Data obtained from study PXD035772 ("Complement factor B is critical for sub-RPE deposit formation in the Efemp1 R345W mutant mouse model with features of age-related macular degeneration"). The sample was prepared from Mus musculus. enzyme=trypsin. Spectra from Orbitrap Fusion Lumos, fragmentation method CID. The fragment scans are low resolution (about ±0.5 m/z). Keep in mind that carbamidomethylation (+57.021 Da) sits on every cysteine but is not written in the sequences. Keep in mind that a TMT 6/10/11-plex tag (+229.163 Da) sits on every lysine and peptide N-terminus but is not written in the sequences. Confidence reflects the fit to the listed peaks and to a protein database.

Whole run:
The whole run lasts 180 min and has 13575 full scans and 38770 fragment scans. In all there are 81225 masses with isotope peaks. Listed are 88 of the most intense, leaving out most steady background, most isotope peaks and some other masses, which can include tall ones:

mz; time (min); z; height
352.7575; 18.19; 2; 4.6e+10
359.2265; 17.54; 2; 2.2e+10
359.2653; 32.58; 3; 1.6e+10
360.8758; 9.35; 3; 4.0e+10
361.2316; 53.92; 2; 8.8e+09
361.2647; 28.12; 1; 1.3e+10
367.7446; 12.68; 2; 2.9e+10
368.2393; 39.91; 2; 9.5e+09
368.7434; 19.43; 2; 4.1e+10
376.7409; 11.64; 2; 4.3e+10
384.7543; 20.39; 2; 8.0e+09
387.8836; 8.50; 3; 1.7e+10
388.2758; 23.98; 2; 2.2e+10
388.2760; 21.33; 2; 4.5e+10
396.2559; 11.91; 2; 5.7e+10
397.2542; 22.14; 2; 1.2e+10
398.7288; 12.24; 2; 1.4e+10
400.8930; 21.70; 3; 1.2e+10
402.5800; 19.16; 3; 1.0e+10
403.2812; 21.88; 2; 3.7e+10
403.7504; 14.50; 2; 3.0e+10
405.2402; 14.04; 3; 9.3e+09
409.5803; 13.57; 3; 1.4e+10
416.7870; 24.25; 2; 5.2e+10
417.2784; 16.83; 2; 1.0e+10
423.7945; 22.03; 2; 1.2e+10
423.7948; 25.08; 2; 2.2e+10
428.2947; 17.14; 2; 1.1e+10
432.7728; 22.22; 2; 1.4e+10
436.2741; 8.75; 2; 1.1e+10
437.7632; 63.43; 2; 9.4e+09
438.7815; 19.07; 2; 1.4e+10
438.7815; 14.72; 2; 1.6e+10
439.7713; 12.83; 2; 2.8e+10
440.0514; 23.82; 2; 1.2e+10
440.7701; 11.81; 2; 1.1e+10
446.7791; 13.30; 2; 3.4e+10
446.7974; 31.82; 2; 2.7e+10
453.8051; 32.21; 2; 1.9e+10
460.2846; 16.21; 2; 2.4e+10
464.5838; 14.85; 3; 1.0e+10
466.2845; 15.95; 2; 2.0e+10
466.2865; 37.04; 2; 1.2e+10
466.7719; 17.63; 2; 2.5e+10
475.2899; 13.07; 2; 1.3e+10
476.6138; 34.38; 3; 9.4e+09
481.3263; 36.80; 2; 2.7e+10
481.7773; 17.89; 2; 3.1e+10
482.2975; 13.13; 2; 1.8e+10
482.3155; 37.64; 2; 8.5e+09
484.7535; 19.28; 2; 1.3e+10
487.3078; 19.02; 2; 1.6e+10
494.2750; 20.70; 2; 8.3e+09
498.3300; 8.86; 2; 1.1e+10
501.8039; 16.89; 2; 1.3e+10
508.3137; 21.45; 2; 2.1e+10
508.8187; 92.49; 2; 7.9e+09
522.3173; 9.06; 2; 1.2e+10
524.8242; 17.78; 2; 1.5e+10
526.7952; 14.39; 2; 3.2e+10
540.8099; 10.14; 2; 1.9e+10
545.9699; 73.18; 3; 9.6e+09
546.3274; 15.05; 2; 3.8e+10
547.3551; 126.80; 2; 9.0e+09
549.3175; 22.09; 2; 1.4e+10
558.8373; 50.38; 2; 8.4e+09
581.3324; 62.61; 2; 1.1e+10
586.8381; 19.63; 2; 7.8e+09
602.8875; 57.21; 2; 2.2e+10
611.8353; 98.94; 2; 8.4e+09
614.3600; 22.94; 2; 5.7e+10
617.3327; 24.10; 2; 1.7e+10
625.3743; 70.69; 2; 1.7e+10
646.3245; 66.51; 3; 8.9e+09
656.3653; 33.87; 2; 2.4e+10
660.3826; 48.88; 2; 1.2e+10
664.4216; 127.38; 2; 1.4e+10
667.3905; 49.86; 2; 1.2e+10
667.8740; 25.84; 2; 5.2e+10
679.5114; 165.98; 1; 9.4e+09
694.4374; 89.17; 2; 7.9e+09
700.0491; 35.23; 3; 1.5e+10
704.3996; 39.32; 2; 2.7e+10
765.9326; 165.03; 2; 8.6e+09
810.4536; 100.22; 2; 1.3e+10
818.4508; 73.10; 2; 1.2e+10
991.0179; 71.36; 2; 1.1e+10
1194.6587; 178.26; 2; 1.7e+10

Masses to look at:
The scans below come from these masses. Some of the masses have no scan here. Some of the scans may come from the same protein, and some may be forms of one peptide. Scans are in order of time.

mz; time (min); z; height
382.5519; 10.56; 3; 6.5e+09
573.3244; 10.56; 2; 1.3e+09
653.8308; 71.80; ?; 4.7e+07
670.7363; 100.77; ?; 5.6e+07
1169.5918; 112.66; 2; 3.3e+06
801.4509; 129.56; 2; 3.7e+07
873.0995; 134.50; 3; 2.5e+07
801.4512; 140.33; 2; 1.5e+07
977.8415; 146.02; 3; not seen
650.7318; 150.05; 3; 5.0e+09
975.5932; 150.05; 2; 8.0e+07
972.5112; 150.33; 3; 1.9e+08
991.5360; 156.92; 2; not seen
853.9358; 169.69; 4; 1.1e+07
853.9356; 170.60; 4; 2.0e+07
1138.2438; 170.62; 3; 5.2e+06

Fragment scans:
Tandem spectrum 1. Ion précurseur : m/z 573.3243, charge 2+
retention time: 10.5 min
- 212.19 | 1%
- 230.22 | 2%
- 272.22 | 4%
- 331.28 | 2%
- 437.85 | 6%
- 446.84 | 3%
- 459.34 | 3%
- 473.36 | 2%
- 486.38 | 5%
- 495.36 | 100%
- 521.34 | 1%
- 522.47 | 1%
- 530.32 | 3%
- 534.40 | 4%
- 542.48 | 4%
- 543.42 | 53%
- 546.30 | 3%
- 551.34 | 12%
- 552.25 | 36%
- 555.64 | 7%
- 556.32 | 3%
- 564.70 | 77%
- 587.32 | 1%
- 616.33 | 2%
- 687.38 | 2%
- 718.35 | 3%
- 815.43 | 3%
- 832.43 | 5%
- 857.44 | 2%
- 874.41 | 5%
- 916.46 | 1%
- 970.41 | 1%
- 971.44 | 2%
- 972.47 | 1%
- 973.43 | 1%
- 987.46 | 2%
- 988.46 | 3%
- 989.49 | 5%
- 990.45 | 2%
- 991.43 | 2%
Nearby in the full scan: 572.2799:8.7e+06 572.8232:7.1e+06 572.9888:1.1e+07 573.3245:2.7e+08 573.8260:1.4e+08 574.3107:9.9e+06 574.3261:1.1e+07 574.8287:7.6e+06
ID: TQAGMRPR
Confidence: 0.99
Other possibilities: none
From: Collagen alpha-1(XII) chain (Col12a1, Q60847)
Labelled peaks: 272.22: y2; 331.28: b1; 459.34: b2; 530.32: b3; 564.70: precursor-H2O 2+; 587.32: b4; 616.33: y5; 687.38: y6; 718.35: b5; 815.43: y7; 857.44: b6-NH3; 874.41: b6

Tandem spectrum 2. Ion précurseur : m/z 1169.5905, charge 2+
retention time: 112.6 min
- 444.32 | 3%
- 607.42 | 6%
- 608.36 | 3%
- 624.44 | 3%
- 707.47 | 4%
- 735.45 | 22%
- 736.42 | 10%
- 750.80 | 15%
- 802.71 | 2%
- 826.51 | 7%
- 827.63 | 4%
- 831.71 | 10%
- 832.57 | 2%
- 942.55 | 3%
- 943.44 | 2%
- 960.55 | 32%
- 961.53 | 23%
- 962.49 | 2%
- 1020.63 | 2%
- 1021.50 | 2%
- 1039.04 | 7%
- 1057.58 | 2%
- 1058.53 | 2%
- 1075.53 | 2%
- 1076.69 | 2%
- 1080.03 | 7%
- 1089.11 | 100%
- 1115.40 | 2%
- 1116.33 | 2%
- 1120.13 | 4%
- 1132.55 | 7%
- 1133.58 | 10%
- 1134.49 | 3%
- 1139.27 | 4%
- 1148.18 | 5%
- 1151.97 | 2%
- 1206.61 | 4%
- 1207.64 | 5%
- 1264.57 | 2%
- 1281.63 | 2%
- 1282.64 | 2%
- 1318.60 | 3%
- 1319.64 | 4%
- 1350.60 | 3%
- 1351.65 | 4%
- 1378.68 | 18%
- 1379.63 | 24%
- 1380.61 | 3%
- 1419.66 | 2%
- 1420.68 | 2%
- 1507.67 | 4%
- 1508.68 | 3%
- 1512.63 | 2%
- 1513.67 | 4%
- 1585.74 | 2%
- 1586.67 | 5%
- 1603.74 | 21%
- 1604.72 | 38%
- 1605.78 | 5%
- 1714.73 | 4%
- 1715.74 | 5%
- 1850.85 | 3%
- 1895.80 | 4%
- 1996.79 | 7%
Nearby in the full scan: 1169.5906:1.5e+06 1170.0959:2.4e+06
ID: ITYQPSTGEGN(deam)EQTITVGGR
Confidence: 0.99
Other possibilities: none
From: Collagen alpha-1(XII) chain (Col12a1, Q60847)
Labelled peaks: 444.32: b2; 607.42: b3; 608.36: b3 13C; 707.47: a4; 735.45: b4; 736.42: b4 13C; 831.71: y8; 942.55: y9-H2O; 960.55: y9; 961.53: y9 13C; 1020.63: b7; 1057.58: y10-H2O; 1058.53: y10-NH3; 1075.53: y10; 1132.55: y11; 1206.61: b9; 1318.60: y13; 1350.60: a11; 1378.68: b11; 1419.66: y14; 1507.67: b12; 1508.68: b12 13C; 1585.74: y16-H2O; 1586.67: y16-NH3; 1603.74: y16; 1714.73: y17-NH3; 1715.74: y17-NH3 13C

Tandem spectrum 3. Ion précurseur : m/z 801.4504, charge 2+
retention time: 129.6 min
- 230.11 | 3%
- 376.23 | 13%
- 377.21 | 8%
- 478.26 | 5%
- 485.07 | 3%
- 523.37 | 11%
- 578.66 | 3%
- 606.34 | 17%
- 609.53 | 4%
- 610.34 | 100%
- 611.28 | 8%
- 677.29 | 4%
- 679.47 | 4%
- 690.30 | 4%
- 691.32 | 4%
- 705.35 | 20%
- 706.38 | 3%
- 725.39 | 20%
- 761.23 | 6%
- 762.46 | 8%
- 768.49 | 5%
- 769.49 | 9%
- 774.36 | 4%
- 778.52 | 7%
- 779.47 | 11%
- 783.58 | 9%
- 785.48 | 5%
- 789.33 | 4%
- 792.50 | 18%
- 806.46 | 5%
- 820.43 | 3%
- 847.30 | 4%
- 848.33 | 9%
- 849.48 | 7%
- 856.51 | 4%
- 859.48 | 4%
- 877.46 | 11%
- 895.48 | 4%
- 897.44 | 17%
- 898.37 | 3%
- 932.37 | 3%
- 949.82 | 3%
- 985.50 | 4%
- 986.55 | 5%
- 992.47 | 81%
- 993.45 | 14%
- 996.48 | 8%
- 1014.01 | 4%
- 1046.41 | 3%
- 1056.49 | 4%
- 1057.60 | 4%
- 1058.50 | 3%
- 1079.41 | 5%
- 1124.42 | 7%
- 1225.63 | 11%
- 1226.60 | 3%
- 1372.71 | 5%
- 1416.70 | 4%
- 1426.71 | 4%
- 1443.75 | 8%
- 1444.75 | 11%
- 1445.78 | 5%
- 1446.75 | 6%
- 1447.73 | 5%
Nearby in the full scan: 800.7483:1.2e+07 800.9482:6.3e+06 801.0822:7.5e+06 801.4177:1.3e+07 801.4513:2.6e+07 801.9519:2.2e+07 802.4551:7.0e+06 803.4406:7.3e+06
ID: FTQVTAN(deam)SFK
Confidence: 0.99
Other possibilities: none
From: Collagen alpha-1(XII) chain (Col12a1, Q60847)
Labelled peaks: 376.23: y1; 377.21: b1; 478.26: b2; 523.37: y2; 606.34: b3; 610.34: y3; 611.28: y3 13C; 677.29: a4; 705.35: b4; 706.38: b4 13C; 725.39: y4; 779.47: y5-NH3; 789.33: b5-NH3; 792.50: precursor-H2O 2+; 806.46: b5; 859.48: b6-H2O; 877.46: b6; 897.44: y6; 898.37: y6 13C; 992.47: b7; 993.45: b7 13C; 996.48: y7; 1079.41: b8; 1225.63: y9; 1226.60: b9

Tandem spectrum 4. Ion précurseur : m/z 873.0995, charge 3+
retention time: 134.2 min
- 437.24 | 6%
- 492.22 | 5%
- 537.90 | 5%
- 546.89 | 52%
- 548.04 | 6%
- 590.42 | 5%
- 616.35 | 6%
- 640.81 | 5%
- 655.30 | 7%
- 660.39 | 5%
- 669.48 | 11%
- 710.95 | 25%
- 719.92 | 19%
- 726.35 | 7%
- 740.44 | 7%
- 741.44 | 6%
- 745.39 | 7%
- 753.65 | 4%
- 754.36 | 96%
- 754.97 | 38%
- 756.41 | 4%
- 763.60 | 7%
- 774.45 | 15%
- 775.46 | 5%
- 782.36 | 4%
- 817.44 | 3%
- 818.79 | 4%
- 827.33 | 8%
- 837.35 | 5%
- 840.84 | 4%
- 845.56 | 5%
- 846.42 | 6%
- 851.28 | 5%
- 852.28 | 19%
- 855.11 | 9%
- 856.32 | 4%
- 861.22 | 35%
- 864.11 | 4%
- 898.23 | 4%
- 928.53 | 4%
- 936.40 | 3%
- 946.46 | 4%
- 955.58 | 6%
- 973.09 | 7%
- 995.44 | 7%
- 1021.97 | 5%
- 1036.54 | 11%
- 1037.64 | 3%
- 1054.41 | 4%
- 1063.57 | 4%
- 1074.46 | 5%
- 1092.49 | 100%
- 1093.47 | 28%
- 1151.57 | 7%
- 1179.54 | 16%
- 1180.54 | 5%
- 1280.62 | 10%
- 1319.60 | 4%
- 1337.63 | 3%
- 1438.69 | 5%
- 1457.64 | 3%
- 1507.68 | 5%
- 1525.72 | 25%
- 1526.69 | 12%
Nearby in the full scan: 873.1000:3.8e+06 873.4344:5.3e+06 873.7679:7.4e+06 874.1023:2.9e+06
ID: TVSVSAVYDEGTSPPATAYDTTR
Confidence: 0.99
Other possibilities: none
From: Collagen alpha-1(XII) chain (Col12a1, Q60847)
Labelled peaks: 492.22: y4; 546.89: y10 2+; 590.42: y11 2+; 616.35: b4; 655.30: y5; 669.48: y13 2+ or b11 2+; 710.95: b12-H2O 2+; 719.92: b12 2+; 726.35: y6; 754.36: b13-H2O 2+; 756.41: b6-H2O; 774.45: b6; 775.46: b6 13C; 782.36: y15-H2O 2+; 827.33: y7; 946.46: b17 2+; 995.44: y9; 1036.54: b8; 1037.64: b8 13C; 1063.57: b19 2+; 1074.46: y10-H2O; 1092.49: y10; 1093.47: y10 13C; 1151.57: b9; 1179.54: y11; 1180.54: y11 13C; 1280.62: y12 or b10; 1438.69: b12; 1507.68: b13-H2O; 1525.72: b13; 1526.69: b13 13C

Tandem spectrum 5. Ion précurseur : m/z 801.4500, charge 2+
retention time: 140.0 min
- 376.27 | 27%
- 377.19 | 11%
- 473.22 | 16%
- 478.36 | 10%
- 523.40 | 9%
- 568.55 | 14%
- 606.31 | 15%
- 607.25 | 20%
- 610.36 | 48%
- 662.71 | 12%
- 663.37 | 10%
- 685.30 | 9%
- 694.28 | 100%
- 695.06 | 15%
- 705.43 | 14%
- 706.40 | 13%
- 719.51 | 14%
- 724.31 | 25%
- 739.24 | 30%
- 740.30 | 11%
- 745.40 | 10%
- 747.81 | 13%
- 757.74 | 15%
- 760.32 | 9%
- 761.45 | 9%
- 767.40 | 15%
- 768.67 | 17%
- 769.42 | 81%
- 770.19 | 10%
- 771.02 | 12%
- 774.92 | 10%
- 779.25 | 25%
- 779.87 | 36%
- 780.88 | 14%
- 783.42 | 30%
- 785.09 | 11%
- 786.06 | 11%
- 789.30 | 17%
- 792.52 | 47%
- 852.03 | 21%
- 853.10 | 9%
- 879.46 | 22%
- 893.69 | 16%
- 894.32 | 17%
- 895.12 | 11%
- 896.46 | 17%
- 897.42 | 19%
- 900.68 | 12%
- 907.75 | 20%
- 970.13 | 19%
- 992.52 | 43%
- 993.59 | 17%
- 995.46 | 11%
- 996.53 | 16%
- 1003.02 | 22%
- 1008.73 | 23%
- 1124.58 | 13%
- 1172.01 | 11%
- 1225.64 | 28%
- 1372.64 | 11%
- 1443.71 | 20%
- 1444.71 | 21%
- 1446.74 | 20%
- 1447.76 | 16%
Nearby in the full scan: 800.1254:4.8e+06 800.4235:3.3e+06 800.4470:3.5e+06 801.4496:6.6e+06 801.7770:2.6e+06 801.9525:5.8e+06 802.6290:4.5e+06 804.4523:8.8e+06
Same precursor as scan 3, but 10 min later. Shared peaks include scan 3's b4, b7, y1, y2, y3, y6, y7 and y9.
ID: FTQVTAN(deam)SFK
Confidence: 0.80
Other possibilities: FTQ(deam)VTANSFK, probability 0.15
From: Collagen alpha-1(XII) chain (Col12a1, Q60847)
Labelled peaks, taking the likeliest candidate: 376.27: y1; 377.19: b1; 478.36: b2; 523.40: y2; 606.31: b3; 610.36: y3; 705.43: b4; 792.52: precursor-H2O 2+; 879.46: y6-H2O; 897.42: y6; 992.52: b7; 993.59: b7 13C; 996.53: y7; 1124.58: y8; 1225.64: y9

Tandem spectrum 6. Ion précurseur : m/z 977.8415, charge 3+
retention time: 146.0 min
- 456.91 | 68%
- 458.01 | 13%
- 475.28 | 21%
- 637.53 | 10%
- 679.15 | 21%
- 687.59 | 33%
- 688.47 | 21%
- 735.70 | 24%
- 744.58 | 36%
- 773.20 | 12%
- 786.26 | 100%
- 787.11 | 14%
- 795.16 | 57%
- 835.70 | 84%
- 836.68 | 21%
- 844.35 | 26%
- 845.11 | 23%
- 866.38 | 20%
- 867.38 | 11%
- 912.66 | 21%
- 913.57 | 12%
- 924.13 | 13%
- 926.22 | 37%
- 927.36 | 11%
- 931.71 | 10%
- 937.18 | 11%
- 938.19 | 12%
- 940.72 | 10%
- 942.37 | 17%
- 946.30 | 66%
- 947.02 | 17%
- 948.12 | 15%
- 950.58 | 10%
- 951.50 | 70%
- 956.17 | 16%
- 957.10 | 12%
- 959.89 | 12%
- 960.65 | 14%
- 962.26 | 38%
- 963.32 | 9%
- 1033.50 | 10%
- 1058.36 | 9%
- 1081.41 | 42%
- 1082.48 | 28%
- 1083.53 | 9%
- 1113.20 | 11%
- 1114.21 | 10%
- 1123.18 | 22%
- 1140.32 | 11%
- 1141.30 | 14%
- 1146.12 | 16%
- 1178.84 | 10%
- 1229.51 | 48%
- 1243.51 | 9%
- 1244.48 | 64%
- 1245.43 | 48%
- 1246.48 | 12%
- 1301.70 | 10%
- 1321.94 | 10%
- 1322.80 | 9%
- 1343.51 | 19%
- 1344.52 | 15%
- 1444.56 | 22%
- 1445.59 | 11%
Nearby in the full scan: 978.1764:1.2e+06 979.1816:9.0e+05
ID: LKPDTPYTITVYSQYP(ox)DGEGGR
Confidence: 0.60
Other possibilities: something unlisted, probability 0.40
From: Collagen alpha-1(XII) chain (Col12a1, Q60847), if the peptide is right
Labelled peaks: 456.91: b4 2+; 475.28: y5; 637.53: b7 2+; 744.58: b9 2+; 795.16: b10 2+; 835.70: b11-H2O 2+; 844.35: b11 2+; 866.38: y8; 867.38: y8 13C; 912.66: b4; 913.57: b4 13C; 926.22: b12 2+; 959.89: y17 2+; 1033.50: b14 2+; 1081.41: y10; 1082.48: y10 13C; 1229.51: b17 2+; 1244.48: y11; 1245.43: y11 13C; 1343.51: y12; 1344.52: y12 13C; 1444.56: y13; 1445.59: y13 13C

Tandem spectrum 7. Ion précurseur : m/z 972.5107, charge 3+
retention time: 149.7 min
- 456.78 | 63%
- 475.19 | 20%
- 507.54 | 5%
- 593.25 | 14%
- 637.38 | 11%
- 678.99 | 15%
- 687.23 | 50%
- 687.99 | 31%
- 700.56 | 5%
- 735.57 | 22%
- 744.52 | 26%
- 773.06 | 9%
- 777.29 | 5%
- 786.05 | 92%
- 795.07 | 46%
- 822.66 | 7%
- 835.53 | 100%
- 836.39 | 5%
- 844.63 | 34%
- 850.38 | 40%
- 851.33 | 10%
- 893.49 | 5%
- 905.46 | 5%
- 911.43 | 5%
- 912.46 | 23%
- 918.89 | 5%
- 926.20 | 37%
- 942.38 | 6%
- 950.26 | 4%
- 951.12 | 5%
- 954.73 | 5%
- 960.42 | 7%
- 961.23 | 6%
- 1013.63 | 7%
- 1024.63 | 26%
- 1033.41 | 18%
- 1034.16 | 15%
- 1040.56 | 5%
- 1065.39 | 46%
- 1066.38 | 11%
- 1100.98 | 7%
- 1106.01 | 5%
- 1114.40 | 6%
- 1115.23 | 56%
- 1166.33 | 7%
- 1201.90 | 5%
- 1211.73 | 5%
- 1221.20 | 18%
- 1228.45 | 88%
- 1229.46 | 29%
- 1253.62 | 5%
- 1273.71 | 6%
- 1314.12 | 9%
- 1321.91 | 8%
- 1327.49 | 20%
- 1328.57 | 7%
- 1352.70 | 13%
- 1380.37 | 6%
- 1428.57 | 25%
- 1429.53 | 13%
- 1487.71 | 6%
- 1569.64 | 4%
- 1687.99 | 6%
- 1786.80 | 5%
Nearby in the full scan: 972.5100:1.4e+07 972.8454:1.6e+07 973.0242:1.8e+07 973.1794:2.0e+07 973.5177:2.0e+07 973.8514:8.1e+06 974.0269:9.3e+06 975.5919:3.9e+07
ID: LKPDTPYTITVYSQYPDGEGGR
Confidence: 0.99
Other possibilities: none
From: Collagen alpha-1(XII) chain (Col12a1, Q60847)
Labelled peaks: 456.78: b4 2+; 475.19: y5; 637.38: b7 2+; 678.99: b8-H2O 2+; 687.23: y7; 700.56: b2; 735.57: b9-H2O 2+; 744.52: b9 2+; 795.07: b10 2+; 835.53: b11-H2O 2+; 844.63: b11 2+; 850.38: y8; 851.33: y8 13C; 912.46: b4; 926.20: b12 2+; 1013.63: b5; 1024.63: b14-H2O 2+; 1033.41: b14 2+; 1065.39: y10; 1066.38: y10 13C; 1106.01: b15-H2O 2+; 1115.23: b15 2+; 1221.20: b17 2+; 1228.45: y11; 1229.46: y11 13C; 1273.71: b7; 1314.12: b19 2+; 1327.49: y12; 1328.57: y12 13C; 1428.57: y13; 1429.53: y13 13C; 1487.71: b9; 1687.99: b11

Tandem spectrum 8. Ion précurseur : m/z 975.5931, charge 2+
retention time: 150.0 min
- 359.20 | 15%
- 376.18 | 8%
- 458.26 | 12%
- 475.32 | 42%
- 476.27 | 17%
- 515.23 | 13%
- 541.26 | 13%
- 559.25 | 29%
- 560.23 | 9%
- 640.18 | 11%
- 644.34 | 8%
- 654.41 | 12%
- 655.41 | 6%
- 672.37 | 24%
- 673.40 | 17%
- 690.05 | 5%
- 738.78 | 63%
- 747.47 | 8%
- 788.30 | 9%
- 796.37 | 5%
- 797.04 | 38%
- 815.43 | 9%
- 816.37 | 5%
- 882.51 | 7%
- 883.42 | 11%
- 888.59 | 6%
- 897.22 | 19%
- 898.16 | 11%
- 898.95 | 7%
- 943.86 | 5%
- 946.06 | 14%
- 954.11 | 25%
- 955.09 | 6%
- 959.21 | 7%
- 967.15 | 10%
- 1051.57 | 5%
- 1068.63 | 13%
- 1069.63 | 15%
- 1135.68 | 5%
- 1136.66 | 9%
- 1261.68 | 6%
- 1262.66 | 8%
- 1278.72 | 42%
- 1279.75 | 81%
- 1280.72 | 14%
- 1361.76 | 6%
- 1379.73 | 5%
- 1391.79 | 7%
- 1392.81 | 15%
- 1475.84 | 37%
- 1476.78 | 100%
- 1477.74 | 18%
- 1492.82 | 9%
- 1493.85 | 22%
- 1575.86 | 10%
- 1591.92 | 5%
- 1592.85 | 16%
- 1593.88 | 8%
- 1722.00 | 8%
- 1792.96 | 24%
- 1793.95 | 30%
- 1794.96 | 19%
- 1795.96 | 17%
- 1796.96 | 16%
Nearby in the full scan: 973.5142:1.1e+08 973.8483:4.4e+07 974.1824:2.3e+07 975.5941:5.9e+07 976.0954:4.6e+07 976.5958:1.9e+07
ID: EVTLPLPRPQDVK
Confidence: 0.99
Other possibilities: none
From: Collagen alpha-1(XII) chain (Col12a1, Q60847)
Labelled peaks: 359.20: b1; 376.18: y1; 458.26: b2; 475.32: y2; 476.27: y2 13C; 541.26: b3-H2O; 559.25: b3; 560.23: b3 13C; 640.18: y9 2+; 644.34: a4; 654.41: b4-H2O; 672.37: b4; 738.78: b11 2+; 796.37: y12 2+; 815.43: y5; 816.37: y5 13C; 882.51: b6; 1051.57: y7-NH3; 1068.63: y7; 1135.68: b8; 1261.68: y9-NH3; 1278.72: y9; 1391.79: y10; 1475.84: b11; 1492.82: y11; 1591.92: y12

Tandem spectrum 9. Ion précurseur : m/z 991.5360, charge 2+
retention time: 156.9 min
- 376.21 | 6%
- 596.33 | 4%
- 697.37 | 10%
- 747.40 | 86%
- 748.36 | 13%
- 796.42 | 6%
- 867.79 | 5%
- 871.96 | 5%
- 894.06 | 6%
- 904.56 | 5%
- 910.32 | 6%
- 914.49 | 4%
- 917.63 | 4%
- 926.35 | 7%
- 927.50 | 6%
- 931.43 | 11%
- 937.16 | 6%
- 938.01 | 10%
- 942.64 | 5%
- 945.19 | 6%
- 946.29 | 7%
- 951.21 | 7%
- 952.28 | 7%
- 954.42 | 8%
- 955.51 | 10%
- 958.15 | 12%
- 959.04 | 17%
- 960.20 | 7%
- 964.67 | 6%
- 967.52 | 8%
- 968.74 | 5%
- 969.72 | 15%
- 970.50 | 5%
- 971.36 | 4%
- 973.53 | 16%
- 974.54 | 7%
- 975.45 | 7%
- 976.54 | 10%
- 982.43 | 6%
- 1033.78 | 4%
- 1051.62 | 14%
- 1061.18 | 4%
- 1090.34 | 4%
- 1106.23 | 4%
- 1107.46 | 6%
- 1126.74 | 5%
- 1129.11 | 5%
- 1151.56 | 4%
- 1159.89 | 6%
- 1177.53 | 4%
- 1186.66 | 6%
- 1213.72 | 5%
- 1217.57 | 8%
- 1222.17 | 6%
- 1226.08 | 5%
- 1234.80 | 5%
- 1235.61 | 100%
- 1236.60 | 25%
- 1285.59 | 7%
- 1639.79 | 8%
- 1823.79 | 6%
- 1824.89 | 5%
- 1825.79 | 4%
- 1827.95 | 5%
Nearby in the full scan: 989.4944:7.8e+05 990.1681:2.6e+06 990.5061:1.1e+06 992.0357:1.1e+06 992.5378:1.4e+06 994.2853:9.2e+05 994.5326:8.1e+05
ID: LSW(ox)DPSPSAVTGYK
Confidence: 0.70
Other possibilities: something unlisted, probability 0.30
From: Collagen alpha-1(XII) chain (Col12a1, Q60847), if the peptide is right
Labelled peaks: 376.21: y1; 596.33: y3; 697.37: y4; 747.40: b4; 748.36: b4 13C; 796.42: y5; 931.43: b6; 954.42: y7; 1051.62: y8; 1186.66: b9; 1217.57: y10-H2O; 1235.61: y10; 1236.60: y10 13C; 1285.59: b10; 1639.79: y13

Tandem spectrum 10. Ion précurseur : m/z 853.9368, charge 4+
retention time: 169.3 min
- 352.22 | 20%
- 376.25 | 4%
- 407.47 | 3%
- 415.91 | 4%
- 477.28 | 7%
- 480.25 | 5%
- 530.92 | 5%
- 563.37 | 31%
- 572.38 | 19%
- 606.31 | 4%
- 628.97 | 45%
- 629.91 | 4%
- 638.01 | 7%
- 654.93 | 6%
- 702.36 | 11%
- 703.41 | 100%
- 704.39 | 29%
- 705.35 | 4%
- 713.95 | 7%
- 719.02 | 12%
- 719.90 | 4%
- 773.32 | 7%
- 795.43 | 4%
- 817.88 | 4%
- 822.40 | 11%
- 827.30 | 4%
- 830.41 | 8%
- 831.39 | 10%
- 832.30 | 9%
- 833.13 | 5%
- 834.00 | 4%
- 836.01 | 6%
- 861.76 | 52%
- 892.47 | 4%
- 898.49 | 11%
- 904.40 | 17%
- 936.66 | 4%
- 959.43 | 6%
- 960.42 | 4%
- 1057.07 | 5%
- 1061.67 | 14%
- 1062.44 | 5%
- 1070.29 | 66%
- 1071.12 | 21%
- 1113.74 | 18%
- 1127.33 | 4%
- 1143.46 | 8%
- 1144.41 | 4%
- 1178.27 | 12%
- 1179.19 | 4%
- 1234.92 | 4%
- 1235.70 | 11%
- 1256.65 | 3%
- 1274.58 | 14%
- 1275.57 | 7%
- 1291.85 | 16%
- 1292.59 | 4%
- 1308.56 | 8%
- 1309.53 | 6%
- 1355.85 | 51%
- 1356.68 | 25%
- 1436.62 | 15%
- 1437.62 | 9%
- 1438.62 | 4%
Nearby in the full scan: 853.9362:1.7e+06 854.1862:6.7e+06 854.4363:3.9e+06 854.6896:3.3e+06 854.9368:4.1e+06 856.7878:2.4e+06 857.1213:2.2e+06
ID: DDIEAGETTLP(ox)GDAIHTMIENLQPETK
Confidence: 0.85
Other possibilities: DDIEAGETTLPGDAIHTM(ox)IENLQPETK, probability 0.10
From: Collagen alpha-1(XII) chain (Col12a1, Q60847)
Labelled peaks, taking the likeliest candidate: 352.22: y4 2+; 376.25: y1; 477.28: y2; 606.31: y3; 702.36: b4; 703.41: y4; 704.39: y4 13C; 773.32: b5; 830.41: b6; 831.39: y5; 861.76: y21 3+; 959.43: b7; 960.42: b7 13C; 1057.07: b18 2+; 1070.29: y17 2+; 1113.74: b19 2+; 1143.46: b9-H2O; 1144.41: b9-H2O 13C; 1178.27: b20 2+; 1256.65: b10-H2O; 1274.58: b10; 1275.57: b10 13C; 1291.85: b22 2+; 1355.85: b23 2+

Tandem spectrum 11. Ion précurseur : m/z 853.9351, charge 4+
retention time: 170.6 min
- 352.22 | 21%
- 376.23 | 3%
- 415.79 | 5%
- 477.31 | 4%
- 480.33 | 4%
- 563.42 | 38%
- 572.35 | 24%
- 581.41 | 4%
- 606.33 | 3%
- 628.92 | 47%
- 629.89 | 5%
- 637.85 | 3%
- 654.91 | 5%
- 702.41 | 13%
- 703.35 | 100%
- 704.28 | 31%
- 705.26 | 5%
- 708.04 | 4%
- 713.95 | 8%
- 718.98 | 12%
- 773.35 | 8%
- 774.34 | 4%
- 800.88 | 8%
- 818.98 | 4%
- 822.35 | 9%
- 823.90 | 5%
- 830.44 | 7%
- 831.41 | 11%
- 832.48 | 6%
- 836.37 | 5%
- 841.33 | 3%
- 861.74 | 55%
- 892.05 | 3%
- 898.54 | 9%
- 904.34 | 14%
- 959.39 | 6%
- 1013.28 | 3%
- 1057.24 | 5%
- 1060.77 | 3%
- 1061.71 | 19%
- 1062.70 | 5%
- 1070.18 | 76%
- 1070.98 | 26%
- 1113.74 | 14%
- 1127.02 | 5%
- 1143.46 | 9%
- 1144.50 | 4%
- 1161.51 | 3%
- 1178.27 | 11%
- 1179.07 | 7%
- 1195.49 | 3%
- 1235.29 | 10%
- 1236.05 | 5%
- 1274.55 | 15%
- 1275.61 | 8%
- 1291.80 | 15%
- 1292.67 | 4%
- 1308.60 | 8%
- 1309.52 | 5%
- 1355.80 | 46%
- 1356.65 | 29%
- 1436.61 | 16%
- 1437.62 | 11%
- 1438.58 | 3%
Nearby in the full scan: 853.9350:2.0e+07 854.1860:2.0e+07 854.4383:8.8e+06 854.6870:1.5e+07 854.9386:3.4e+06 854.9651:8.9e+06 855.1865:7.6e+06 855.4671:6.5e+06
Same precursor as scan 10. The peaks in common include scan 10's y1, y2, y3, y4, y4 2+, y5, y17 2+ and y21 3+.
ID: DDIEAGETTLP(ox)GDAIHTMIENLQPETK
Confidence: 0.95
Other possibilities: none
From: Collagen alpha-1(XII) chain (Col12a1, Q60847)
Labelled peaks: 352.22: y4 2+; 376.23: y1; 477.31: y2; 606.33: y3; 702.41: b4; 703.35: y4; 704.28: y4 13C; 773.35: b5; 774.34: b5 13C; 830.44: b6; 831.41: y5; 832.48: y5 13C; 861.74: y21 3+; 892.05: y13 2+; 959.39: b7; 1057.24: b18 2+; 1070.18: y17 2+; 1113.74: b19 2+; 1143.46: b9-H2O; 1144.50: b9-H2O 13C; 1161.51: b9; 1178.27: b20 2+; 1235.29: b21 2+; 1274.55: b10; 1275.61: b10 13C; 1291.80: b22 2+; 1355.80: b23 2+

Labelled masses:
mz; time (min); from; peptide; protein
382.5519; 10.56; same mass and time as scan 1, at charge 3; TQAGMRPR; Col12a1
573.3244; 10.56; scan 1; TQAGMRPR; Col12a1
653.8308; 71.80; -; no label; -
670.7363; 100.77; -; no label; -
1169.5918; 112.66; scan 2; ITYQPSTGEGN(deam)EQTITVGGR; Col12a1
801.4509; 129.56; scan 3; FTQVTAN(deam)SFK; Col12a1
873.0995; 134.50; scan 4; TVSVSAVYDEGTSPPATAYDTTR; Col12a1
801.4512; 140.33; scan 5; FTQVTAN(deam)SFK (site uncertain); Col12a1
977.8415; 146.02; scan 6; LKPDTPYTITVYSQYP(ox)DGEGGR (uncertain); Col12a1, if the peptide is right
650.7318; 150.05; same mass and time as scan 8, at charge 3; EVTLPLPRPQDVK; Col12a1
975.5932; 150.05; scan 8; EVTLPLPRPQDVK; Col12a1
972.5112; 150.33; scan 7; LKPDTPYTITVYSQYPDGEGGR; Col12a1
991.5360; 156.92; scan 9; LSW(ox)DPSPSAVTGYK (uncertain); Col12a1, if the peptide is right
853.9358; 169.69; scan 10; DDIEAGETTLP(ox)GDAIHTMIENLQPETK (site uncertain); Col12a1
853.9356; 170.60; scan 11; DDIEAGETTLP(ox)GDAIHTMIENLQPETK; Col12a1
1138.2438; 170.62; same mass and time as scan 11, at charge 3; DDIEAGETTLP(ox)GDAIHTMIENLQPETK; Col12a1

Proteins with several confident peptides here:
- Scans 1, 2, 3, 4, 5, 7, 8, 10 and 11: 7 peptides of Collagen alpha-1(XII) chain (Col12a1, Q60847). These scans cover residues 640-649, 944-970, 1292-1299, 1561-1573, 1631-1653, 1787-1806 and 1815-1836 of its 3120 residues. Scans 6 and 9 may belong here too.